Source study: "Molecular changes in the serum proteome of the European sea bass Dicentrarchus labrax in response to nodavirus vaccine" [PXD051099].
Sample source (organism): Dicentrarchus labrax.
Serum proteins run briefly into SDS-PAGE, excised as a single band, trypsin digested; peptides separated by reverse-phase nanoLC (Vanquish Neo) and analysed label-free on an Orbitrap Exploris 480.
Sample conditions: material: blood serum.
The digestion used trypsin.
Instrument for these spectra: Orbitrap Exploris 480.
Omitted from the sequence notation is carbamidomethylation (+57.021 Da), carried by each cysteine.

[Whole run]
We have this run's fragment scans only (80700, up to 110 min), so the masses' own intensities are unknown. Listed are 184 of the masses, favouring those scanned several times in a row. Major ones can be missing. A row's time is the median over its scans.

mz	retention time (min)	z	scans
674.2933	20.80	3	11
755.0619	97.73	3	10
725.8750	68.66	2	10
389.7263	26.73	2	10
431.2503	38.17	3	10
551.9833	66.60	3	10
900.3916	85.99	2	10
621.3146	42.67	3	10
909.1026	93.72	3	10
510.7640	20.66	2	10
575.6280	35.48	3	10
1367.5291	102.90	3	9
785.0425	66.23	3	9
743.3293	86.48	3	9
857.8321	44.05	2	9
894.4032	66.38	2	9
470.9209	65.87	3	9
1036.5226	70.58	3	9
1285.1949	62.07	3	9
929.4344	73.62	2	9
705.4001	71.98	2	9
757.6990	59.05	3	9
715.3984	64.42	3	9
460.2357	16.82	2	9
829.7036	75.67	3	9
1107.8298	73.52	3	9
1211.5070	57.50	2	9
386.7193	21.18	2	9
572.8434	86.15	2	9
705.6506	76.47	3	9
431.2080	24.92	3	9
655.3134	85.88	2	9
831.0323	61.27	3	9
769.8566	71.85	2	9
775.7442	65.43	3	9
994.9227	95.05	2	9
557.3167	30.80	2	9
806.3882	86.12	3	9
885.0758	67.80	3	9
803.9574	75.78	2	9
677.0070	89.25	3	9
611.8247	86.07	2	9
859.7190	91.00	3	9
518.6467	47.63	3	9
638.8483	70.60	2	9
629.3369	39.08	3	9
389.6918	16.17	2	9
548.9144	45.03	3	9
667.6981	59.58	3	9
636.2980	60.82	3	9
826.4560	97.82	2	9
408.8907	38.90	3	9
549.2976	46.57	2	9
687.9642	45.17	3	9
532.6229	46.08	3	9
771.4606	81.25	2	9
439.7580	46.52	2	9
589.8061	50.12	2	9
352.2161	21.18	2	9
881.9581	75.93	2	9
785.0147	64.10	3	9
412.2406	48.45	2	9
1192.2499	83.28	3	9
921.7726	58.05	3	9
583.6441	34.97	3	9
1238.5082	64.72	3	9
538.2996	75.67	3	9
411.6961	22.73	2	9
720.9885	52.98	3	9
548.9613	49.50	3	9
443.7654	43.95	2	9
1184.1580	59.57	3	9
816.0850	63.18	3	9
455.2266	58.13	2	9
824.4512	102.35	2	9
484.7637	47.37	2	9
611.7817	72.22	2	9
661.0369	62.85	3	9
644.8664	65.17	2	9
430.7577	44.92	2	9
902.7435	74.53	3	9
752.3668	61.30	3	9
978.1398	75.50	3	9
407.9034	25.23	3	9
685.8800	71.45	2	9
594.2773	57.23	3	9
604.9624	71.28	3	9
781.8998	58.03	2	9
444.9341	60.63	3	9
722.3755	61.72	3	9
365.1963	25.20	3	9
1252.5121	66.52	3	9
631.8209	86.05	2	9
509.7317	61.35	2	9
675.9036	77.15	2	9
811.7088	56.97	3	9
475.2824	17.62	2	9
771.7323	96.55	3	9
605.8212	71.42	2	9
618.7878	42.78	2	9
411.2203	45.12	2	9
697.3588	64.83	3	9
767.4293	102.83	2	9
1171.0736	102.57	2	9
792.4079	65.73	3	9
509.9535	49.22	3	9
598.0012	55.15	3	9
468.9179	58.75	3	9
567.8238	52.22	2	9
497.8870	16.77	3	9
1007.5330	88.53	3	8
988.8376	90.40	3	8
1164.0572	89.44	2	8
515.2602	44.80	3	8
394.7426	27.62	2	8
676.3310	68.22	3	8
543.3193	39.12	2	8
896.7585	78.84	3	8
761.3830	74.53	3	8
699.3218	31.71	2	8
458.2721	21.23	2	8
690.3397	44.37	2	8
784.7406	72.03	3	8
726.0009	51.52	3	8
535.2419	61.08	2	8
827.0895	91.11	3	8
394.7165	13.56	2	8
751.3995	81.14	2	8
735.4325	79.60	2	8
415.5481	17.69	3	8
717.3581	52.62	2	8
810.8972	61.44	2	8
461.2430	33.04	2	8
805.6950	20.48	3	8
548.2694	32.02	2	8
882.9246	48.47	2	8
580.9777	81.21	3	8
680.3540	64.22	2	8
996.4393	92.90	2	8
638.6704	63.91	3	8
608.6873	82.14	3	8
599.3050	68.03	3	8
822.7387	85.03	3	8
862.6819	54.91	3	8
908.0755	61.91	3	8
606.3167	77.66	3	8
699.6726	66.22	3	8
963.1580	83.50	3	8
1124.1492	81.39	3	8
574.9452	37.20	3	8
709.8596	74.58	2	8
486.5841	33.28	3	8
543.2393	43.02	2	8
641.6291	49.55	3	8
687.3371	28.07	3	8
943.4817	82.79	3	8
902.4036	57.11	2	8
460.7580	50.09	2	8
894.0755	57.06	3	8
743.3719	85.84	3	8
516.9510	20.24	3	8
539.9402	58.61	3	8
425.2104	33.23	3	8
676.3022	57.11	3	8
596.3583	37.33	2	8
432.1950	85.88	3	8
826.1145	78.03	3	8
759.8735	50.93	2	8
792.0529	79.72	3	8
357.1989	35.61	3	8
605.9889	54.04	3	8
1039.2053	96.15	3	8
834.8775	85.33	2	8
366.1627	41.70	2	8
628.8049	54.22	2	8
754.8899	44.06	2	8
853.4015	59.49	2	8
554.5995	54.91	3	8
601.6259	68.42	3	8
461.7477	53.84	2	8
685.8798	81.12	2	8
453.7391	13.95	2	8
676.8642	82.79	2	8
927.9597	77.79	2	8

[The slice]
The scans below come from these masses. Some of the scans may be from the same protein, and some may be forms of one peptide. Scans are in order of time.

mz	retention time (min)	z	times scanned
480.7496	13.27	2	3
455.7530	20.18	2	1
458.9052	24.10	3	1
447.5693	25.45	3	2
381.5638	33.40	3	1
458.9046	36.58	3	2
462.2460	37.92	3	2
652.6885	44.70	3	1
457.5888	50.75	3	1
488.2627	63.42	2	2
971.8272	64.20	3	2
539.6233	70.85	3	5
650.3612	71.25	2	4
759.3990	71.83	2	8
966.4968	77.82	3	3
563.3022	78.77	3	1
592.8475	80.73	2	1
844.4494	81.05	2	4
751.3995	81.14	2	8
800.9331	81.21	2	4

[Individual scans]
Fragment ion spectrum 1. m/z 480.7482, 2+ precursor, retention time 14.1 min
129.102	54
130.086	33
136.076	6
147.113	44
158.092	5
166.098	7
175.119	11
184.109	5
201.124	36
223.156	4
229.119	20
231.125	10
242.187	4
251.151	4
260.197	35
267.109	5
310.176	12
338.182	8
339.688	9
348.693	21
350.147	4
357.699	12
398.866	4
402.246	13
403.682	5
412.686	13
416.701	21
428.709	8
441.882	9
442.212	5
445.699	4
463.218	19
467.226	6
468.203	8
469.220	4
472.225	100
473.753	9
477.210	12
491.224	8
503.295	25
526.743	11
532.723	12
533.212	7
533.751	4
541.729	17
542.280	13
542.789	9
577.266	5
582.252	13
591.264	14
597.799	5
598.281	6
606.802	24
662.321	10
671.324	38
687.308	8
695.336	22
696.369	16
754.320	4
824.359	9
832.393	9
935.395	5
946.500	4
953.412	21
Assigned peaks: 175.119 (y1) | 338.182 (y2) | 467.226 (y3) | 582.252 (y4) | 695.336 (y5) | 832.393 (y6) | 416.701 (y6^2) | 158.092 (y1-NH3) | 136.076 (imm. Y)
Peptide candidates:
1) KHIDEYR - fairly confident, 90%
Source protein: Apolipoprotein A-I (LOC127362115, A0A8P4GDQ8)

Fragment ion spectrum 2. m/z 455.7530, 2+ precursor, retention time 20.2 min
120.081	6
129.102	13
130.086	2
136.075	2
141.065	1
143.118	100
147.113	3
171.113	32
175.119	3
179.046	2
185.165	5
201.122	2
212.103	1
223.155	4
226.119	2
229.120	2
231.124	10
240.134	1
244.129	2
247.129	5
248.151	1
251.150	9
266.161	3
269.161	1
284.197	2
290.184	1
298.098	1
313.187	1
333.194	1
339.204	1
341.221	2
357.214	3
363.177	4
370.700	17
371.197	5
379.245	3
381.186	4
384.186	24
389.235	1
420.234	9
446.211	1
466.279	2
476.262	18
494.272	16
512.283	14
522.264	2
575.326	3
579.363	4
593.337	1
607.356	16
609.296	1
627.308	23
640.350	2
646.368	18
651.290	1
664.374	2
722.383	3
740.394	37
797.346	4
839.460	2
Assigned peaks: 247.129 (y2) | 384.186 (y3) | 512.283 (y4) | 627.308 (y5) | 740.394 (y6) | 370.700 (y6^2) | 839.460 (y7) | 420.234 (y7^2) | 171.113 (b2) | 284.197 (b3) | 664.374 (b6) | 389.235 (b7^2) | 229.120 (y2-H2O) | 494.272 (y4-H2O) | 609.296 (y5-H2O) | 722.383 (y6-H2O) | 646.368 (b6-H2O) | 143.118 (a2) | 223.155 (internal-HI-CO) | 244.129 (internal-DK) | 251.150 (internal-HI) | 266.161 (internal-KH) | 357.214 (internal-IDK) | 379.245 (internal-KHI) | 381.186 (internal-DKH)
Peptide candidates:
1) AVIDKHID - confident, 99%
Source protein: Apolipoprotein A-I (LOC127362115, A0A8P4GDQ8)

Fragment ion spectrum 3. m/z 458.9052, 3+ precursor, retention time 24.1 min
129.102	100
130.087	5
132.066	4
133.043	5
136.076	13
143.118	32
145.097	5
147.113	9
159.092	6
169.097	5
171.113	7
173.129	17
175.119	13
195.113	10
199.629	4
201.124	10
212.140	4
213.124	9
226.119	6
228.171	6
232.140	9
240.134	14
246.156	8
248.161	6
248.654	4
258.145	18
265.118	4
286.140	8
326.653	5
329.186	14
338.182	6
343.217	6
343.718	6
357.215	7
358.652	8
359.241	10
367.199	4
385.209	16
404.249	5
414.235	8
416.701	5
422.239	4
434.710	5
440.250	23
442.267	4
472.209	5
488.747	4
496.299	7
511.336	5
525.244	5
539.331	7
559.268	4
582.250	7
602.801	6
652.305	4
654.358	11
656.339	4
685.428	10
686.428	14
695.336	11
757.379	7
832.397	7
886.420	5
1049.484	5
Assigned peaks: no assignments
Peptide candidates: no confident match

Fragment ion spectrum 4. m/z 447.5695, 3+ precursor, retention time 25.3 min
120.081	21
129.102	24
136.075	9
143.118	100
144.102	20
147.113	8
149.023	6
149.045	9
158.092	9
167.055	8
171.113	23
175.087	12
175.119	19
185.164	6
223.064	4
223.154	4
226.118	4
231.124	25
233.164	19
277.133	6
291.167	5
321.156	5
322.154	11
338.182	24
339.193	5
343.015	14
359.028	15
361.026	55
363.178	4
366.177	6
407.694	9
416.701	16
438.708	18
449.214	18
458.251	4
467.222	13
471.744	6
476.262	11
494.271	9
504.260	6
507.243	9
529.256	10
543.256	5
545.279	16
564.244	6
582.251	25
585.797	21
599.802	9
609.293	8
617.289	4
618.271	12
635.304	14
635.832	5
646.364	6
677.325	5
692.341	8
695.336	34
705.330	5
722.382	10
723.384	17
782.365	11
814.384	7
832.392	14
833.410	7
Against scan 1, the neutral mass is about 380.20 Da heavier. Recurring here: that scan's y1, y2, y3, y4, y5, y6 and y6^2.
Assigned peaks: 175.119 (y1) | 338.182 (y2) | 467.222 (y3) | 582.251 (y4) | 695.336 (y5) | 832.392 (y6) | 416.701 (y6^2) | 529.256 (y8^2) | 585.797 (y9^2) | 171.113 (b2) | 646.364 (b6) | 158.092 (y1-NH3) | 321.156 (y2-NH3) | 449.214 (y3-H2O) | 564.244 (y4-H2O) | 677.325 (y5-H2O) | 814.384 (y6-H2O) | 407.694 (y6-H2O^2) | 471.744 (y7-H2O^2) | 143.118 (a2) | 226.118 (internal-D[Dehydrated]K) | 363.178 (internal-D[Dehydrated]KH) | 366.177 (internal-HID) | 476.262 (internal-ID[Dehydrated]KH) | 494.271 (internal-KHID) | 136.075 (imm. Y)
Peptide candidates:
1) AVID[Dehydrated]KHIDEYR - leaning, 65%
Source protein: Apolipoprotein A-I (LOC127362115, A0A8P4GDQ8), if the peptide is right

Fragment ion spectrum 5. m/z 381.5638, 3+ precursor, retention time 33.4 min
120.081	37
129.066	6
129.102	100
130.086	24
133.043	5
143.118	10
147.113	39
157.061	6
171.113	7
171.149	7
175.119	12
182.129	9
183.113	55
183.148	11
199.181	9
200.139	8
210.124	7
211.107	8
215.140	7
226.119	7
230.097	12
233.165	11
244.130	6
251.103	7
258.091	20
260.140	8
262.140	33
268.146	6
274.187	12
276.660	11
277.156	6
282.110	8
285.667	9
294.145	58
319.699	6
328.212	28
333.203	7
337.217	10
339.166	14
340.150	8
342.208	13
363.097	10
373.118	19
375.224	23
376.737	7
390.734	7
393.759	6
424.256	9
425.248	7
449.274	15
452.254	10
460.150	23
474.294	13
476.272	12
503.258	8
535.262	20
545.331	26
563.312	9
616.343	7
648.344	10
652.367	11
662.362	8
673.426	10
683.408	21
Assigned peaks: 147.113 (y1) | 262.140 (y2) | 375.224 (y3) | 474.294 (y4) | 545.331 (y5) | 673.426 (y6) | 337.217 (y6^2) | 393.759 (y7^2) | 129.102 (y1-H2O) | 130.086 (y1-NH3) | 244.130 (y2-H2O) | 328.212 (y6-H2O^2) | 449.274 (y8-H2O^2) | 210.124 (b2-H2O) | 211.107 (b2-NH3) | 339.166 (b3-H2O) | 340.150 (b3-NH3) | 452.254 (b4-H2O) | 652.367 (b6-NH3) | 200.139 (a2)
Peptide candidates:
1) QVELKAVIDK - confident, 99%
Source protein: Apolipoprotein A-I (LOC127362115, A0A8P4GDQ8)

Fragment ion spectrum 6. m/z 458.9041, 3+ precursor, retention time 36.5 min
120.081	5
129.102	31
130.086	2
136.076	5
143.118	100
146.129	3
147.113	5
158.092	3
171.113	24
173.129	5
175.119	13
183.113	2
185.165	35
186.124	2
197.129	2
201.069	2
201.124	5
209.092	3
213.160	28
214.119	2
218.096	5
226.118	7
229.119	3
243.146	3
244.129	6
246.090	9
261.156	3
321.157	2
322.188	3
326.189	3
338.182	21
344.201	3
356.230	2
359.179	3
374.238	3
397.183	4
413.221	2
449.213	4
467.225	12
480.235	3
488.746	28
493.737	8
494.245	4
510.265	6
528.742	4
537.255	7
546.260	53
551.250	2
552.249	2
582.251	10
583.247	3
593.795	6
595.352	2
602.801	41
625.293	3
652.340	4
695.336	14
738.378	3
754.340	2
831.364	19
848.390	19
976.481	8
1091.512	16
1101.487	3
Relative to scan 1, the neutral mass is about 414.21 Da heavier. Shared peaks include that scan's y1, y2, y3, y4 and y5.
Assigned peaks: 175.119 (y1) | 338.182 (y2) | 467.225 (y3) | 582.251 (y4) | 695.336 (y5) | 848.390 (y6) | 976.481 (y7) | 488.746 (y7^2) | 1091.512 (y8) | 546.260 (y8^2) | 602.801 (y9^2) | 652.340 (y10^2) | 171.113 (b2) | 158.092 (y1-NH3) | 321.157 (y2-NH3) | 449.213 (y3-H2O) | 831.364 (y6-NH3) | 480.235 (y7-NH3^2) | 537.255 (y8-H2O^2) | 593.795 (y9-H2O^2) | 510.265 (b9-H2O^2) | 143.118 (a2) | 185.165 (internal-VI-CO) | 201.124 (internal-ID-CO) | 213.160 (internal-VI) | 229.119 (internal-ID) | 244.129 (internal-DK) | 397.183 (internal-DKH[Oxidation]) | 136.076 (imm. Y)
Peptide candidates:
1) AVIDKH[Oxidation]IDEYR - fairly confident, 90%
Source protein: Apolipoprotein A-I (LOC127362115, A0A8P4GDQ8)

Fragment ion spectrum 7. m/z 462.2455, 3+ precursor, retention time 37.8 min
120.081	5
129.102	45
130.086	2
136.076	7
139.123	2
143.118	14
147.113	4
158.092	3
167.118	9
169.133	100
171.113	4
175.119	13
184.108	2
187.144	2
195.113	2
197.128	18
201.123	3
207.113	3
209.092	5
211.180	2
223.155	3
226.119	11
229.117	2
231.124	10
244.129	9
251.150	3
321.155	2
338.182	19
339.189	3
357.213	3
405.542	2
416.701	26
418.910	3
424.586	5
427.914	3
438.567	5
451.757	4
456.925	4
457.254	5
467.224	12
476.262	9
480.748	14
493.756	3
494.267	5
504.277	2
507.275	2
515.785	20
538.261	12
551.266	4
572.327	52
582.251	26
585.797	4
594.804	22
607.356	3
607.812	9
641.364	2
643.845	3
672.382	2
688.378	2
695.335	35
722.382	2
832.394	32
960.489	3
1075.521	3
Relative to scan 6, this peptide measures about 10.02 Da heavier. The peaks in common include that scan's y1, y2, y3, y4 and y5.
Assigned peaks: 175.119 (y1) | 338.182 (y2) | 467.224 (y3) | 582.251 (y4) | 695.335 (y5) | 832.394 (y6) | 416.701 (y6^2) | 960.489 (y7) | 480.748 (y7^2) | 1075.521 (y8) | 538.261 (y8^2) | 594.804 (y9^2) | 197.128 (b2) | 158.092 (y1-NH3) | 321.155 (y2-NH3) | 585.797 (y9-H2O^2) | 672.382 (b6-H2O) | 169.133 (a2) | 201.123 (internal-ID-CO) | 223.155 (internal-HI-CO) | 229.117 (internal-ID) | 244.129 (internal-DK) | 251.150 (internal-HI) | 357.213 (internal-IDK) | 136.076 (imm. Y)
Peptide candidates:
1) [Delta:H(2)C(2)]-AVIDKHIDEYR - fairly confident, 85%
Source protein: Apolipoprotein A-I (LOC127362115, A0A8P4GDQ8)

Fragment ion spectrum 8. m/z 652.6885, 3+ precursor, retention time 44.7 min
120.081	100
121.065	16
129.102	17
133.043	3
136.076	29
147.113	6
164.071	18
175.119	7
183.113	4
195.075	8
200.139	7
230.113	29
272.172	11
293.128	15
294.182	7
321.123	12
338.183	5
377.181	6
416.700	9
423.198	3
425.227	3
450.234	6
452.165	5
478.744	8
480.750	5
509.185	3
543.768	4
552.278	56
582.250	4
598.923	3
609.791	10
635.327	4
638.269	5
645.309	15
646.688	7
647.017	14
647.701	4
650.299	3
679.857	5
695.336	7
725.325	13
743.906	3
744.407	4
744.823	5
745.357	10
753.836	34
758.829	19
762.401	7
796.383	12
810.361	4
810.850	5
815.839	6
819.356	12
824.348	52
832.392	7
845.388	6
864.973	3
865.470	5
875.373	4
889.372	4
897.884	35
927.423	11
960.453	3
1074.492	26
Against scan 1, the neutral mass is about 995.56 Da heavier. Recurring here: that scan's y1, y2, y4, y5, y6 and y6^2.
Assigned peaks: 175.119 (y1) | 338.183 (y2) | 582.250 (y4) | 695.336 (y5) | 832.392 (y6) | 416.700 (y6^2) | 480.750 (y7^2) | 679.857 (y11^2) | 743.906 (y12^2) | 864.973 (y14^2) | 635.327 (y10-H2O^2) | 200.139 (a2) | 646.688 (precursor-H2O^3) | 647.017 (precursor-NH3^3) | 136.076 (imm. Y) | 744.407 (y12^2 iso1) | 865.470 (y14^2 iso1)
Peptide candidates:
1) QVELKAVIDKHIDEYR - fairly confident, 90%
Source protein: Apolipoprotein A-I (LOC127362115, A0A8P4GDQ8)
Looks chimeric with: TQFMSNTEAFK [z=2] - 147.113 (y1) | 230.113 (b2) | 294.182 (y2) | 377.181 (b3) | 796.383 (y7) | 927.423 (y8) | 1074.492 (y9)

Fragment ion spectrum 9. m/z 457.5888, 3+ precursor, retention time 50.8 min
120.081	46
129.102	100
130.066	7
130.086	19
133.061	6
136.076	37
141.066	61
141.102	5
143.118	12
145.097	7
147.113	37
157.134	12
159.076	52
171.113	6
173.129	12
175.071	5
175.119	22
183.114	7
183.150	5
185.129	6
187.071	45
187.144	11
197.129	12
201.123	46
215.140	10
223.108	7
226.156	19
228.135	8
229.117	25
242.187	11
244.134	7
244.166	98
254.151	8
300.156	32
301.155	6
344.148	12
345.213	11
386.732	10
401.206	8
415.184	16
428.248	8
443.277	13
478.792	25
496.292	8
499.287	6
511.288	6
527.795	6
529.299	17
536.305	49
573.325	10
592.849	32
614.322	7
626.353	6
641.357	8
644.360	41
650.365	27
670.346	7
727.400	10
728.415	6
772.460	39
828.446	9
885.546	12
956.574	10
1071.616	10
Assigned peaks: 147.113 (y1) | 244.166 (y2) | 345.213 (y3) | 573.325 (y5) | 644.360 (y6) | 772.460 (y7) | 386.732 (y7^2) | 885.546 (y8) | 443.277 (y8^2) | 956.574 (y9) | 478.792 (y9^2) | 1071.616 (y10) | 536.305 (y10^2) | 592.849 (y11^2) | 650.365 (y12^2) | 187.071 (b2) | 300.156 (b3) | 415.184 (b4) | 727.400 (b7) | 129.102 (y1-H2O) | 130.086 (y1-NH3) | 226.156 (y2-H2O) | 626.353 (y6-H2O) | 527.795 (y10-NH3^2) | 641.357 (y12-H2O^2) | 159.076 (a2) | 157.134 (internal-AL-CO) | 185.129 (internal-AL) | 187.144 (internal-IT-CO) | 197.129 (internal-IT-H2O) | 201.123 (internal-DI-CO) | 215.140 (internal-IT) | 229.117 (internal-DI) | 242.187 (internal-LK) | 344.148 (internal-DID) | 401.206 (internal-ADIT) | 428.248 (internal-DALK)
Peptide candidates:
1) ADIDALKADITPK - confident, 99%
Source protein: Apolipoprotein A-I (LOC127362115, A0A8P4GDQ8)

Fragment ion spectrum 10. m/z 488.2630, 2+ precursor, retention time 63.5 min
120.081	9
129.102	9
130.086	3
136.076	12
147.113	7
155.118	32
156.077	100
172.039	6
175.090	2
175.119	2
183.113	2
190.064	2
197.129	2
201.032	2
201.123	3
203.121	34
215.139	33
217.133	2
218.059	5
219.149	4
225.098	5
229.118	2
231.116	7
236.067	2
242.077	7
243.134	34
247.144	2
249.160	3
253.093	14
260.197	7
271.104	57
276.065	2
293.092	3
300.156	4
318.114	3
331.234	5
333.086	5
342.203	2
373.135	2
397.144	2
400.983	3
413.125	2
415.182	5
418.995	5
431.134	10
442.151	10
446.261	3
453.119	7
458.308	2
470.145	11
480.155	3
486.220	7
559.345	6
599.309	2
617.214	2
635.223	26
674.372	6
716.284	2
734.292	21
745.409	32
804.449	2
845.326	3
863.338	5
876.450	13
Assigned peaks: 147.113 (y1) | 260.197 (y2) | 331.234 (y3) | 446.261 (y4) | 559.345 (y5) | 674.372 (y6) | 745.409 (y7) | 876.450 (y8) | 231.116 (b2) | 129.102 (y1-H2O) | 130.086 (y1-NH3) | 203.121 (a2)
Peptide candidates:
1) VMADIDALK - confident, 99%
Source protein: Apolipoprotein A-I (LOC127362115, A0A8P4GDQ8)

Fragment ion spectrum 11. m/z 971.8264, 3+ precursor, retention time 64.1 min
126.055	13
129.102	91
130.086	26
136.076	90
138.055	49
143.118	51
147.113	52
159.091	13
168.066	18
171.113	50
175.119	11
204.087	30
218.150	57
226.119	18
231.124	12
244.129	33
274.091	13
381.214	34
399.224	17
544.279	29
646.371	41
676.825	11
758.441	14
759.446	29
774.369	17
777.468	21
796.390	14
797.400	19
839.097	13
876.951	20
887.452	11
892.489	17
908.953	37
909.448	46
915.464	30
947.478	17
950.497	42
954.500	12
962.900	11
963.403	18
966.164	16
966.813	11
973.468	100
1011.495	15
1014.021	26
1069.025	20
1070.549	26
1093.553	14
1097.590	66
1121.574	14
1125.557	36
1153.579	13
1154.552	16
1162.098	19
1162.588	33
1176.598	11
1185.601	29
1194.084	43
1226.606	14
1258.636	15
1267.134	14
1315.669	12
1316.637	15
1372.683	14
Assigned peaks: 147.113 (y1) | 218.150 (y2) | 381.214 (y3) | 544.279 (y4) | 774.369 (y6) | 887.452 (y7) | 1097.590 (y9) | 1011.495 (y16^2) | 1069.025 (y17^2) | 1125.557 (y18^2) | 1194.084 (y19^2) | 171.113 (b2) | 399.224 (b4) | 777.468 (b7) | 892.489 (b8) | 908.953 (b15^2) | 1014.021 (b17^2) | 1070.549 (b18^2) | 1185.601 (b20^2) | 1267.134 (b21^2) | 129.102 (y1-H2O) | 130.086 (y1-NH3) | 1093.553 (y18-CH4SO^2) | 646.371 (b6-H2O) | 759.446 (b7-H2O) | 1176.598 (b20-H2O^2) | 1258.636 (b21-NH3^2) | 143.118 (a2) | 950.497 (precursor-CH4SO^3) | 966.164 (precursor-NH3^3) | 244.129 (internal-DK) | 136.076 (imm. Y) | 909.448 (b15^2 iso1)
Peptide candidates:
1) AVIDKHIDEYRTLM[Oxidation]DPIITEYYAK - confident, 99%
Source protein: Apolipoprotein A-I (LOC127362115, A0A8P4GDQ8)

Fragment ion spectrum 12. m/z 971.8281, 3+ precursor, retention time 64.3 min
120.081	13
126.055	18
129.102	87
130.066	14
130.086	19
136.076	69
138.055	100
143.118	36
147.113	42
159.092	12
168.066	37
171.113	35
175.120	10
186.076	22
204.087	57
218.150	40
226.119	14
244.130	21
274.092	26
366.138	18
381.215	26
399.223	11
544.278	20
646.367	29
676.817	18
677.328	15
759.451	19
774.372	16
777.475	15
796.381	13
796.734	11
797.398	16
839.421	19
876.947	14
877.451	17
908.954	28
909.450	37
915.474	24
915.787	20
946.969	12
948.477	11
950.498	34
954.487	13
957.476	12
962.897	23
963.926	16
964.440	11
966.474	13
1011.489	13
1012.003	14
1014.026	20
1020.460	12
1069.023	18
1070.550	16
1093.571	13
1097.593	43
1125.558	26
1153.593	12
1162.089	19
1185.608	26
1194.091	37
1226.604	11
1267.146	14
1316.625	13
Same precursor as scan 11 and at about the same time. Shared peaks include that scan's y3, y4, y6, y9, y16^2, y17^2, y18^2 and y19^2.
Assigned peaks: 147.113 (y1) | 218.150 (y2) | 381.215 (y3) | 544.278 (y4) | 774.372 (y6) | 1097.593 (y9) | 946.969 (y15^2) | 1011.489 (y16^2) | 1069.023 (y17^2) | 1125.558 (y18^2) | 1194.091 (y19^2) | 171.113 (b2) | 399.223 (b4) | 777.475 (b7) | 908.954 (b15^2) | 957.476 (b16^2) | 1014.026 (b17^2) | 1070.550 (b18^2) | 1185.608 (b20^2) | 1267.146 (b21^2) | 129.102 (y1-H2O) | 130.086 (y1-NH3) | 1162.089 (y19-CH4SO^2) | 646.367 (b6-H2O) | 759.451 (b7-H2O) | 948.477 (b16-H2O^2) | 143.118 (a2) | 950.498 (precursor-CH4SO^3) | 244.130 (internal-DK) | 136.076 (imm. Y) | 909.450 (b15^2 iso1)
Peptide candidates:
1) AVIDKHIDEYRTLM[Oxidation]DPIITEYYAK - confident, 99%
Source protein: Apolipoprotein A-I (LOC127362115, A0A8P4GDQ8)

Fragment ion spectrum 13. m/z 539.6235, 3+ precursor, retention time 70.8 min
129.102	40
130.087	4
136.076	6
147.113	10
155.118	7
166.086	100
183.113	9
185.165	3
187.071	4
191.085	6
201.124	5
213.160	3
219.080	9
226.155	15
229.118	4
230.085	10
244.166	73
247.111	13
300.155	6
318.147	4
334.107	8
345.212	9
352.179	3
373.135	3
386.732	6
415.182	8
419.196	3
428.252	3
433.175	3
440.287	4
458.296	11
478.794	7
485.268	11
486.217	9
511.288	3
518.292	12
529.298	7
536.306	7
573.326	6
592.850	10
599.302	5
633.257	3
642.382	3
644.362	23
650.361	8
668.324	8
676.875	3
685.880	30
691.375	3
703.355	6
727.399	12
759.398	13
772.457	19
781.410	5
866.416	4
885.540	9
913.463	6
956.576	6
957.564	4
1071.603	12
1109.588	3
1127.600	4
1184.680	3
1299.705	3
Against scan 9, the neutral mass is about 246.10 Da heavier. The peaks in common include that scan's y7^2, y8, y9, y9^2, y10, y10^2, y11^2 and y12^2. Moved by the same mass: that scan's b2 to 433.175 (b4 here).
Assigned peaks: 147.113 (y1) | 244.166 (y2) | 345.212 (y3) | 458.296 (y4) | 573.326 (y5) | 644.362 (y6) | 772.457 (y7) | 386.732 (y7^2) | 885.540 (y8) | 956.576 (y9) | 478.794 (y9^2) | 1071.603 (y10) | 536.306 (y10^2) | 1184.680 (y11) | 592.850 (y11^2) | 1299.705 (y12) | 650.361 (y12^2) | 685.880 (y13^2) | 759.398 (y14^2) | 247.111 (b2) | 318.147 (b3) | 433.175 (b4) | 129.102 (y1-H2O) | 130.087 (y1-NH3) | 226.155 (y2-H2O) | 440.287 (y4-H2O) | 676.875 (y13-H2O^2) | 727.399 (y14-CH4SO^2) | 183.113 (b2-CH4SO) | 668.324 (b7-CH4SO) | 781.410 (b8-CH4SO) | 518.292 (precursor-CH4SO^3) | 187.071 (internal-AD) | 191.085 (internal-M[Oxidation]A-CO) | 201.124 (internal-DI-CO) | 219.080 (internal-M[Oxidation]A) | 229.118 (internal-DI) | 300.155 (internal-ADI) | 334.107 (internal-M[Oxidation]AD) | 415.182 (internal-ADID) | 428.252 (internal-DALK)
Peptide candidates:
1) VM[Oxidation]ADIDALKADITPK - confident, 99%
Source protein: Apolipoprotein A-I (LOC127362115, A0A8P4GDQ8)

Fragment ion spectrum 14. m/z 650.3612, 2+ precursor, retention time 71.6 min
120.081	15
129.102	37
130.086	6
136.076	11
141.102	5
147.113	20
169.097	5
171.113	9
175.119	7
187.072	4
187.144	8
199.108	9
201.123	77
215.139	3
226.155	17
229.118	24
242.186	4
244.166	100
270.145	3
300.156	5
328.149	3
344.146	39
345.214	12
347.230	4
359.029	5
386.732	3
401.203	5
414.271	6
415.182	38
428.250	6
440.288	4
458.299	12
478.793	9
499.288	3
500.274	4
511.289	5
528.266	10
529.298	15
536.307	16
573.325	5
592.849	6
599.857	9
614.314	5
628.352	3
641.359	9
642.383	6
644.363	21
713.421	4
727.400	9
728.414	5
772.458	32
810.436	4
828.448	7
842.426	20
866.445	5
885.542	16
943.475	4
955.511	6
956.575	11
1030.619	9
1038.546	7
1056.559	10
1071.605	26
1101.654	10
Against scan 9, this peptide measures about 71.04 Da lighter. The peaks in common include scan 9's y7, y7^2, y8, y9, y9^2, y10, y10^2 and y11^2. Shifted by that mass: scan 9's b3 to 229.118 (b2 here), b4 to 344.146 (b3 here).
Assigned peaks: 147.113 (y1) | 244.166 (y2) | 345.214 (y3) | 458.299 (y4) | 573.325 (y5) | 644.363 (y6) | 772.458 (y7) | 386.732 (y7^2) | 885.542 (y8) | 956.575 (y9) | 478.793 (y9^2) | 1071.605 (y10) | 536.307 (y10^2) | 592.849 (y11^2) | 229.118 (b2) | 344.146 (b3) | 415.182 (b4) | 528.266 (b5) | 727.400 (b7) | 842.426 (b8) | 955.511 (b9) | 1056.559 (b10) | 129.102 (y1-H2O) | 130.086 (y1-NH3) | 226.155 (y2-H2O) | 440.288 (y4-H2O) | 1038.546 (b10-H2O) | 201.123 (a2) | 500.274 (a5) | 641.359 (precursor-H2O^2) | 171.113 (internal-TP-CO) | 187.072 (internal-DA) | 187.144 (internal-IT-CO) | 199.108 (internal-TP) | 215.139 (internal-IT) | 242.186 (internal-LK) | 300.156 (internal-IDA) | 401.203 (internal-ADIT) | 428.250 (internal-DALK)
Peptide candidates:
1) DIDALKADITPK - confident, 99%
Source protein: Apolipoprotein A-I (LOC127362115, A0A8P4GDQ8)

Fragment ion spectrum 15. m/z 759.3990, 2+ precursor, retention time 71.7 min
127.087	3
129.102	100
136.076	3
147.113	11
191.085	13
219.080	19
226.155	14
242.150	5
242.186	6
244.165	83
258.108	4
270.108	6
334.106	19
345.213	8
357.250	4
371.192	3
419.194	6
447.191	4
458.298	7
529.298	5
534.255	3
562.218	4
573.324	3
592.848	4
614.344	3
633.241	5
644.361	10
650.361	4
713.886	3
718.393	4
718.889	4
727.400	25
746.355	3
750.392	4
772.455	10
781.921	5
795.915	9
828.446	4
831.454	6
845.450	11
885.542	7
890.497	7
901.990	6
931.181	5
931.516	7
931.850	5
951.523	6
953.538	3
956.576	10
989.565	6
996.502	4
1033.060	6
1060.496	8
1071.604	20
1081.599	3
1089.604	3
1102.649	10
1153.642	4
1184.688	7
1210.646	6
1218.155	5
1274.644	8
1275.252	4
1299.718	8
Against scan 13, the neutral mass is about 99.07 Da lighter. Recurring here: that scan's y7, y8, y9, y10, y11, y11^2, y12 and y12^2. Shifted by that mass: that scan's b3 to 219.080 (b2 here), b4 to 334.106 (b3 here).
Assigned peaks: 147.113 (y1) | 244.165 (y2) | 345.213 (y3) | 458.298 (y4) | 573.324 (y5) | 644.361 (y6) | 772.455 (y7) | 885.542 (y8) | 956.576 (y9) | 1071.604 (y10) | 1184.688 (y11) | 592.848 (y11^2) | 1299.718 (y12) | 650.361 (y12^2) | 219.080 (b2) | 334.106 (b3) | 447.191 (b4) | 562.218 (b5) | 1060.496 (b10) | 129.102 (y1-H2O) | 226.155 (y2-H2O) | 270.108 (b3-CH4SO) | 996.502 (b10-CH4SO) | 191.085 (a2) | 419.194 (a4) | 727.400 (precursor-CH4SO^2) | 750.392 (precursor-H2O^2) | 242.186 (internal-LK)
Peptide candidates:
1) M[Oxidation]ADIDALKADITPK - confident, 99%
Source protein: Apolipoprotein A-I (LOC127362115, A0A8P4GDQ8)

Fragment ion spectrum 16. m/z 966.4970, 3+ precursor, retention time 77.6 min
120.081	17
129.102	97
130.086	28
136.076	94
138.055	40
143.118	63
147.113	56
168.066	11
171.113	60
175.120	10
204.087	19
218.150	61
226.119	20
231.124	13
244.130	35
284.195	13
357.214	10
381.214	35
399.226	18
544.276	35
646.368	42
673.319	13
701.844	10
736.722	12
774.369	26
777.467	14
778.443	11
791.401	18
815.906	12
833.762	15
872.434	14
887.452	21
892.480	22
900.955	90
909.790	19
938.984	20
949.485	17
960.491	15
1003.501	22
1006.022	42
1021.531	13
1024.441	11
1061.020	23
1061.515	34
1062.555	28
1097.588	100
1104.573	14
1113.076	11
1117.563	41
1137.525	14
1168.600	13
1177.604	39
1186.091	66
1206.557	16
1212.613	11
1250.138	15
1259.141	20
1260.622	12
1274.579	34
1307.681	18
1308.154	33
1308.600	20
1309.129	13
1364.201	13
Against scan 11, this peptide measures about 15.99 Da lighter. The peaks in common include that scan's b8, y1, y2, y3, y4, y6, y7 and y9. Moved by the same mass, divided by the ion's charge: that scan's b15^2 to 900.955, b17^2 to 1006.022, b18^2 to 1062.555, b20^2 to 1177.604, b21^2 to 1259.141.
Assigned peaks: 147.113 (y1) | 218.150 (y2) | 381.214 (y3) | 544.276 (y4) | 673.319 (y5) | 774.369 (y6) | 887.452 (y7) | 1097.588 (y9) | 1212.613 (y10) | 938.984 (y15^2) | 1003.501 (y16^2) | 1061.020 (y17^2) | 1117.563 (y18^2) | 1186.091 (y19^2) | 1250.138 (y20^2) | 1364.201 (y22^2) | 909.790 (y22^3) | 171.113 (b2) | 284.195 (b3) | 399.226 (b4) | 777.467 (b7) | 892.480 (b8) | 1021.531 (b9) | 900.955 (b15^2) | 949.485 (b16^2) | 1006.022 (b17^2) | 1062.555 (b18^2) | 1113.076 (b19^2) | 1177.604 (b20^2) | 1259.141 (b21^2) | 129.102 (y1-H2O) | 130.086 (y1-NH3) | 646.368 (b6-H2O) | 1104.573 (b19-NH3^2) | 1168.600 (b20-H2O^2) | 143.118 (a2) | 960.491 (precursor-H2O^3) | 244.130 (internal-DK) | 357.214 (internal-IDK) | 136.076 (imm. Y) | 1061.515 (y17^2 iso1)
Peptide candidates:
1) AVIDKHIDEYRTLMDPIITEYYAK - confident, 98%
Source protein: Apolipoprotein A-I (LOC127362115, A0A8P4GDQ8)

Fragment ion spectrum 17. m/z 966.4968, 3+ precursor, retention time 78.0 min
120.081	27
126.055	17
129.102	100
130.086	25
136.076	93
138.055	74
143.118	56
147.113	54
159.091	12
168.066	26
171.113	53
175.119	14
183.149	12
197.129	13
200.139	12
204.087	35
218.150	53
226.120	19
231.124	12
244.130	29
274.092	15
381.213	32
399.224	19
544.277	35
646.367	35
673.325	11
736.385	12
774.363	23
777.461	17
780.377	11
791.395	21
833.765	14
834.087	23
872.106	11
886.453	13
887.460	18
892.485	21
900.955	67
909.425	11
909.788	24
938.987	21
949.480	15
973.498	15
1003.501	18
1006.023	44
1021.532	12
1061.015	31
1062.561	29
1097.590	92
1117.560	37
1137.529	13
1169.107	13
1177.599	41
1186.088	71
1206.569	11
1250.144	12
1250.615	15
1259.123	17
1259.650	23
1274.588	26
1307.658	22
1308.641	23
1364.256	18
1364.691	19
The same precursor as scan 16 and at about the same time. The peaks in common include scan 16's y7, y9, y15^2, y16^2, y17^2, y18^2, y19^2 and y20^2.
Assigned peaks: 147.113 (y1) | 218.150 (y2) | 381.213 (y3) | 544.277 (y4) | 673.325 (y5) | 774.363 (y6) | 887.460 (y7) | 1097.590 (y9) | 938.987 (y15^2) | 1003.501 (y16^2) | 1061.015 (y17^2) | 1117.560 (y18^2) | 1186.088 (y19^2) | 1250.144 (y20^2) | 1307.658 (y21^2) | 872.106 (y21^3) | 171.113 (b2) | 399.224 (b4) | 777.461 (b7) | 892.485 (b8) | 1021.532 (b9) | 900.955 (b15^2) | 949.480 (b16^2) | 1006.023 (b17^2) | 1062.561 (b18^2) | 1177.599 (b20^2) | 1259.123 (b21^2) | 129.102 (y1-H2O) | 130.086 (y1-NH3) | 200.139 (y2-H2O) | 646.367 (b6-H2O) | 1169.107 (b20-NH3^2) | 1250.615 (b21-NH3^2) | 143.118 (a2) | 244.130 (internal-DK) | 136.076 (imm. Y)
Peptide candidates:
1) AVIDKHIDEYRTLMDPIITEYYAK - confident, 98%
Source protein: Apolipoprotein A-I (LOC127362115, A0A8P4GDQ8)

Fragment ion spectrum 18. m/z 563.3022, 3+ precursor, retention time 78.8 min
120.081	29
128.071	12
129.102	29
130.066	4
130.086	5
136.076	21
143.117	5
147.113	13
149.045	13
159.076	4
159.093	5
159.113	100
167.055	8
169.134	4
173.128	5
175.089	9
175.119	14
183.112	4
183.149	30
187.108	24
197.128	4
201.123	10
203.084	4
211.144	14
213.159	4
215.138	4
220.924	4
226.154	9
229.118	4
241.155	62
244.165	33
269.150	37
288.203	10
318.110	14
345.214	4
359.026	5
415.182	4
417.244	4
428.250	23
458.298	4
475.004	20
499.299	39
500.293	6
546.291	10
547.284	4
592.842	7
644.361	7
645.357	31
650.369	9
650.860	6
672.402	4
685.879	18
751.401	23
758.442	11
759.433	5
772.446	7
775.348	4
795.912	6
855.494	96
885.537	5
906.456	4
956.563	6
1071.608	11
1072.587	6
Relative to scan 9, this peptide measures about 317.14 Da heavier. Recurring here: scan 9's y3, y6, y7, y8, y9, y10, y11^2 and y12^2.
Assigned peaks: 147.113 (y1) | 244.165 (y2) | 345.214 (y3) | 458.298 (y4) | 644.361 (y6) | 772.446 (y7) | 885.537 (y8) | 956.563 (y9) | 1071.608 (y10) | 592.842 (y11^2) | 650.369 (y12^2) | 685.879 (y13^2) | 751.401 (y14^2) | 187.108 (b2) | 129.102 (y1-H2O) | 130.086 (y1-NH3) | 226.154 (y2-H2O) | 159.113 (a2) | 318.110 (internal-MAD) | 415.182 (internal-ADID) | 428.250 (internal-DALK)
Peptide candidates:
1) SVMADIDALKADITPK - confident, 99%
Source protein: Apolipoprotein A-I (LOC127362115, A0A8P4GDQ8)

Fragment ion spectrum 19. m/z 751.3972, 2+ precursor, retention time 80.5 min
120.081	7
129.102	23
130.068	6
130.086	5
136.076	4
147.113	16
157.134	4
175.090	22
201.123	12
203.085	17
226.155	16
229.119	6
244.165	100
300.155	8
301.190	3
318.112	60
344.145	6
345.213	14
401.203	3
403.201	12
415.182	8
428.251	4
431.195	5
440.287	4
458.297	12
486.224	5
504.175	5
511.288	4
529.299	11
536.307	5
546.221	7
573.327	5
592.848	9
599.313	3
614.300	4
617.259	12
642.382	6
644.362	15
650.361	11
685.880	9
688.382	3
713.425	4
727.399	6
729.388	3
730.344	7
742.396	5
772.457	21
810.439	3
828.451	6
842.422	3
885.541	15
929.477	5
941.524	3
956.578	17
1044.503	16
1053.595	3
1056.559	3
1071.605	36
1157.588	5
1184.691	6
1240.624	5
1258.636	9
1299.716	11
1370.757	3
Against scan 15, this peptide measures about 16.00 Da lighter. Shared peaks include scan 15's y7, y8, y9, y10, y11, y11^2, y12 and y12^2. Moved by the same mass: scan 15's b3 to 318.112, b4 to 431.195, b5 to 546.221, b10 to 1044.503.
Assigned peaks: 147.113 (y1) | 244.165 (y2) | 345.213 (y3) | 458.297 (y4) | 573.327 (y5) | 644.362 (y6) | 772.457 (y7) | 885.541 (y8) | 956.578 (y9) | 1071.605 (y10) | 536.307 (y10^2) | 1184.691 (y11) | 592.848 (y11^2) | 1299.716 (y12) | 650.361 (y12^2) | 1370.757 (y13) | 685.880 (y13^2) | 203.085 (b2) | 318.112 (b3) | 431.195 (b4) | 546.221 (b5) | 617.259 (b6) | 730.344 (b7) | 929.477 (b9) | 1044.503 (b10) | 1157.588 (b11) | 1258.636 (b12) | 129.102 (y1-H2O) | 130.086 (y1-NH3) | 226.155 (y2-H2O) | 440.287 (y4-H2O) | 1053.595 (y10-H2O) | 1240.624 (b12-H2O) | 175.090 (a2) | 403.201 (a4) | 742.396 (precursor-H2O^2) | 201.123 (internal-DI-CO) | 229.119 (internal-DI) | 300.155 (internal-ADI) | 344.145 (internal-DID) | 401.203 (internal-ADIT) | 415.182 (internal-ADID) | 428.251 (internal-DALK)
Peptide candidates:
1) MADIDALKADITPK - confident, 99%
Source protein: Apolipoprotein A-I (LOC127362115, A0A8P4GDQ8)

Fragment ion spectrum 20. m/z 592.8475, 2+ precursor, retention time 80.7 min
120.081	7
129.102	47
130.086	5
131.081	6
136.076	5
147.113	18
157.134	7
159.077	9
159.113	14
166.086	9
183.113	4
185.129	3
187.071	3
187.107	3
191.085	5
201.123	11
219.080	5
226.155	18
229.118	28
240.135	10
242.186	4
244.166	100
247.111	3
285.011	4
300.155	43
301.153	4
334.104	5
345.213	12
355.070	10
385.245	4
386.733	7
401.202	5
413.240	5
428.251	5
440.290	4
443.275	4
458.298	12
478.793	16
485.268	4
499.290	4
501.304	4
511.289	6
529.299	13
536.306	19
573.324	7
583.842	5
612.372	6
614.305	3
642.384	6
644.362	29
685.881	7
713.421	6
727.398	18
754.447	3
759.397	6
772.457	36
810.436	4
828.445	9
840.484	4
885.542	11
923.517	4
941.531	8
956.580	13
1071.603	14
Against scan 14, this peptide measures about 115.03 Da lighter. The peaks in common include that scan's y6, y7, y7^2, y8, y9, y9^2, y10 and y10^2. Moved by the same mass: that scan's b3 to 229.118 (b2 here), b4 to 300.155 (b3 here), b5 to 413.240 (b4 here), b7 to 612.372 (b6 here), b8 to 727.398 (b7 here).
Assigned peaks: 147.113 (y1) | 244.166 (y2) | 345.213 (y3) | 458.298 (y4) | 573.324 (y5) | 644.362 (y6) | 772.457 (y7) | 386.733 (y7^2) | 885.542 (y8) | 443.275 (y8^2) | 956.580 (y9) | 478.793 (y9^2) | 1071.603 (y10) | 536.306 (y10^2) | 229.118 (b2) | 300.155 (b3) | 413.240 (b4) | 612.372 (b6) | 727.398 (b7) | 840.484 (b8) | 941.531 (b9) | 129.102 (y1-H2O) | 130.086 (y1-NH3) | 226.155 (y2-H2O) | 440.290 (y4-H2O) | 754.447 (y7-H2O) | 923.517 (b9-H2O) | 201.123 (a2) | 385.245 (a4) | 583.842 (precursor-H2O^2) | 157.134 (internal-AL-CO) | 159.077 (internal-DA-CO) | 185.129 (internal-AL) | 187.071 (internal-DA) | 242.186 (internal-LK) | 401.202 (internal-ADIT) | 428.251 (internal-DALK)
Peptide candidates:
1) IDALKADITPK - confident, 99%
Source protein: Apolipoprotein A-I (LOC127362115, A0A8P4GDQ8)

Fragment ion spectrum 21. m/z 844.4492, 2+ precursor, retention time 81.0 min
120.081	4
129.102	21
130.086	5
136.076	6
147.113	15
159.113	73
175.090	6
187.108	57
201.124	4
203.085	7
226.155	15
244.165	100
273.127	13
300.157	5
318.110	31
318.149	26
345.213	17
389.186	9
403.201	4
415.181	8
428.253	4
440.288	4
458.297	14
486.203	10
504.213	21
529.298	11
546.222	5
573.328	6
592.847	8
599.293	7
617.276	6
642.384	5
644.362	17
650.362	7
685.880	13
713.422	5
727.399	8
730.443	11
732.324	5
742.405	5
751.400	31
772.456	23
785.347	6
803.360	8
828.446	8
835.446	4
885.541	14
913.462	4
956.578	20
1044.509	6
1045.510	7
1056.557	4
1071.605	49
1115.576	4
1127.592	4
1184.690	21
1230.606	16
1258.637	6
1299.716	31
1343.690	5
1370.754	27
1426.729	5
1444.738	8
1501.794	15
Same neutral mass as scan 18, at another charge, but 2 min later. Recurring here: scan 18's y7, y8, y9, y10, y11^2, y12^2, y13^2 and y14^2.
Assigned peaks: 147.113 (y1) | 244.165 (y2) | 345.213 (y3) | 458.297 (y4) | 573.328 (y5) | 644.362 (y6) | 772.456 (y7) | 885.541 (y8) | 956.578 (y9) | 1071.605 (y10) | 1184.690 (y11) | 592.847 (y11^2) | 1299.716 (y12) | 650.362 (y12^2) | 1370.754 (y13) | 685.880 (y13^2) | 1501.794 (y14) | 751.400 (y14^2) | 187.108 (b2) | 318.149 (b3) | 389.186 (b4) | 504.213 (b5) | 732.324 (b7) | 803.360 (b8) | 1115.576 (b11) | 1230.606 (b12) | 1343.690 (b13) | 1444.738 (b14) | 129.102 (y1-H2O) | 130.086 (y1-NH3) | 226.155 (y2-H2O) | 440.288 (y4-H2O) | 486.203 (b5-H2O) | 785.347 (b8-H2O) | 1426.729 (b14-H2O) | 159.113 (a2) | 835.446 (precursor-H2O^2) | 175.090 (internal-MA-CO) | 203.085 (internal-MA) | 300.157 (internal-ADI) | 318.110 (internal-MAD) | 415.181 (internal-ADID) | 428.253 (internal-DALK)
Peptide candidates:
1) SVMADIDALKADITPK - confident, 99%
Source protein: Apolipoprotein A-I (LOC127362115, A0A8P4GDQ8)

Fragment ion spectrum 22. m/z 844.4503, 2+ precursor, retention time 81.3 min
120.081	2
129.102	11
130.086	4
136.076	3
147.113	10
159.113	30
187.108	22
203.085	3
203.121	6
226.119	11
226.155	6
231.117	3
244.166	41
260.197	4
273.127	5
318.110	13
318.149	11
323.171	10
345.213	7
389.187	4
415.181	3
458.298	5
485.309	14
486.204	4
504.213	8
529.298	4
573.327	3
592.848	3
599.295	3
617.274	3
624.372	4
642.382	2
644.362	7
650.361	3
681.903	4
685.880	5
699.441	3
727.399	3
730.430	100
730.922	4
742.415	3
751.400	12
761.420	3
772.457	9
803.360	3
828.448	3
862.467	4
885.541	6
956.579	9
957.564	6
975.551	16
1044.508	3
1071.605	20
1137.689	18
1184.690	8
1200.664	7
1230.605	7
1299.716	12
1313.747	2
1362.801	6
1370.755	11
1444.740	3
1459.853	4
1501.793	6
Same neutral mass as scan 18, at another charge, but 3 min later. Shared peaks include that scan's y7, y8, y9, y10, y11^2, y12^2, y13^2 and y14^2.
Assigned peaks: 147.113 (y1) | 244.166 (y2) | 345.213 (y3) | 458.298 (y4) | 573.327 (y5) | 644.362 (y6) | 772.457 (y7) | 885.541 (y8) | 956.579 (y9) | 1071.605 (y10) | 1184.690 (y11) | 592.848 (y11^2) | 1299.716 (y12) | 650.361 (y12^2) | 1370.755 (y13) | 685.880 (y13^2) | 1501.793 (y14) | 751.400 (y14^2) | 187.108 (b2) | 318.149 (b3) | 389.187 (b4) | 504.213 (b5) | 803.360 (b8) | 1230.605 (b12) | 1444.740 (b14) | 129.102 (y1-H2O) | 130.086 (y1-NH3) | 226.155 (y2-H2O) | 486.204 (b5-H2O) | 159.113 (a2) | 203.085 (internal-MA) | 203.121 (internal-VM-CO) | 231.117 (internal-VM) | 318.110 (internal-MAD) | 415.181 (internal-ADID)
Peptide candidates:
1) SVMADIDALKADITPK - confident, 99%
Source protein: Apolipoprotein A-I (LOC127362115, A0A8P4GDQ8)

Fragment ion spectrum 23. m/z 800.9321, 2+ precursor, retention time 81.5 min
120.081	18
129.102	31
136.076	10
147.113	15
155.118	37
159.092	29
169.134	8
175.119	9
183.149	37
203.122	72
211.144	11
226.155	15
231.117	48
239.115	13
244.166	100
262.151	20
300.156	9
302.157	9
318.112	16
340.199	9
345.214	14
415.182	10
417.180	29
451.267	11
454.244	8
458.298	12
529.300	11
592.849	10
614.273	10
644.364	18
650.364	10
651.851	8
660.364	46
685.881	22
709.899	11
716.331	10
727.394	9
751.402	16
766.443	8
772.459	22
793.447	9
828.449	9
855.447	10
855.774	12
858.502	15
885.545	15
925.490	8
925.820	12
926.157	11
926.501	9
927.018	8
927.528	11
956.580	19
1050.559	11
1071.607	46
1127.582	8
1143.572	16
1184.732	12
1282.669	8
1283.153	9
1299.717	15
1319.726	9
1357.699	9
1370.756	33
Relative to scan 13, this peptide measures about 16.00 Da lighter. Recurring here: scan 13's y7, y8, y9, y10, y11^2, y12, y12^2 and y13^2. Shifted by that mass, divided by the ion's charge: scan 13's b2 to 231.117, b3 to 302.157, b4 to 417.180, y14^2 to 751.402.
Assigned peaks: 147.113 (y1) | 244.166 (y2) | 345.214 (y3) | 458.298 (y4) | 644.364 (y6) | 772.459 (y7) | 885.545 (y8) | 956.580 (y9) | 1071.607 (y10) | 592.849 (y11^2) | 1299.717 (y12) | 650.364 (y12^2) | 1370.756 (y13) | 685.881 (y13^2) | 751.402 (y14^2) | 231.117 (b2) | 302.157 (b3) | 417.180 (b4) | 716.331 (b7) | 1143.572 (b11) | 1357.699 (b13) | 129.102 (y1-H2O) | 226.155 (y2-H2O) | 203.122 (a2) | 300.156 (internal-ADI) | 318.112 (internal-MAD) | 415.182 (internal-ADID)
Peptide candidates:
1) VMADIDALKADITPK - confident, 99%
Source protein: Apolipoprotein A-I (LOC127362115, A0A8P4GDQ8)

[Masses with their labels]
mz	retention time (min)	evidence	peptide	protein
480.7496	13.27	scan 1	KHIDEYR	Apolipoprotein A-I (A0A8P4GDQ8)
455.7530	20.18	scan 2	AVIDKHID	Apolipoprotein A-I (A0A8P4GDQ8)
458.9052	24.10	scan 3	unknown	-
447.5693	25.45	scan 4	AVID[Dehydrated]KHIDEYR (uncertain)	Apolipoprotein A-I (A0A8P4GDQ8), if the peptide is right
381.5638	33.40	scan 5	QVELKAVIDK	Apolipoprotein A-I (A0A8P4GDQ8)
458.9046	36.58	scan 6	AVIDKH[Oxidation]IDEYR	Apolipoprotein A-I (A0A8P4GDQ8)
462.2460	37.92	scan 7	[Delta:H(2)C(2)]-AVIDKHIDEYR	Apolipoprotein A-I (A0A8P4GDQ8)
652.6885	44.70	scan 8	QVELKAVIDKHIDEYR	Apolipoprotein A-I (A0A8P4GDQ8)
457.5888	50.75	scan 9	ADIDALKADITPK	Apolipoprotein A-I (A0A8P4GDQ8)
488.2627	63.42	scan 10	VMADIDALK	Apolipoprotein A-I (A0A8P4GDQ8)
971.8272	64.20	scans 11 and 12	AVIDKHIDEYRTLM[Oxidation]DPIITEYYAK	Apolipoprotein A-I (A0A8P4GDQ8)
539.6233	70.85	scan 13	VM[Oxidation]ADIDALKADITPK	Apolipoprotein A-I (A0A8P4GDQ8)
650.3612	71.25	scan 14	DIDALKADITPK	Apolipoprotein A-I (A0A8P4GDQ8)
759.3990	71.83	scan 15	M[Oxidation]ADIDALKADITPK	Apolipoprotein A-I (A0A8P4GDQ8)
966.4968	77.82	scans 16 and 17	AVIDKHIDEYRTLMDPIITEYYAK	Apolipoprotein A-I (A0A8P4GDQ8)
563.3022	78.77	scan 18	SVMADIDALKADITPK	Apolipoprotein A-I (A0A8P4GDQ8)
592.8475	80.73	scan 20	IDALKADITPK	Apolipoprotein A-I (A0A8P4GDQ8)
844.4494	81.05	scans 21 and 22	SVMADIDALKADITPK	Apolipoprotein A-I (A0A8P4GDQ8)
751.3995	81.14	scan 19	MADIDALKADITPK	Apolipoprotein A-I (A0A8P4GDQ8)
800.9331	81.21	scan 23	VMADIDALKADITPK	Apolipoprotein A-I (A0A8P4GDQ8)

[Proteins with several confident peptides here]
- Scans 1, 2, 5, 6, 7, 8, 9, 10, 11, 12, 13, 14, 15, 16, 17, 18, 19, 20, 21, 22 and 23: 13 peptides of Apolipoprotein A-I (LOC127362115, A0A8P4GDQ8). These scans cover residues 105-149 of its 263 residues. Scan 4 may belong here too.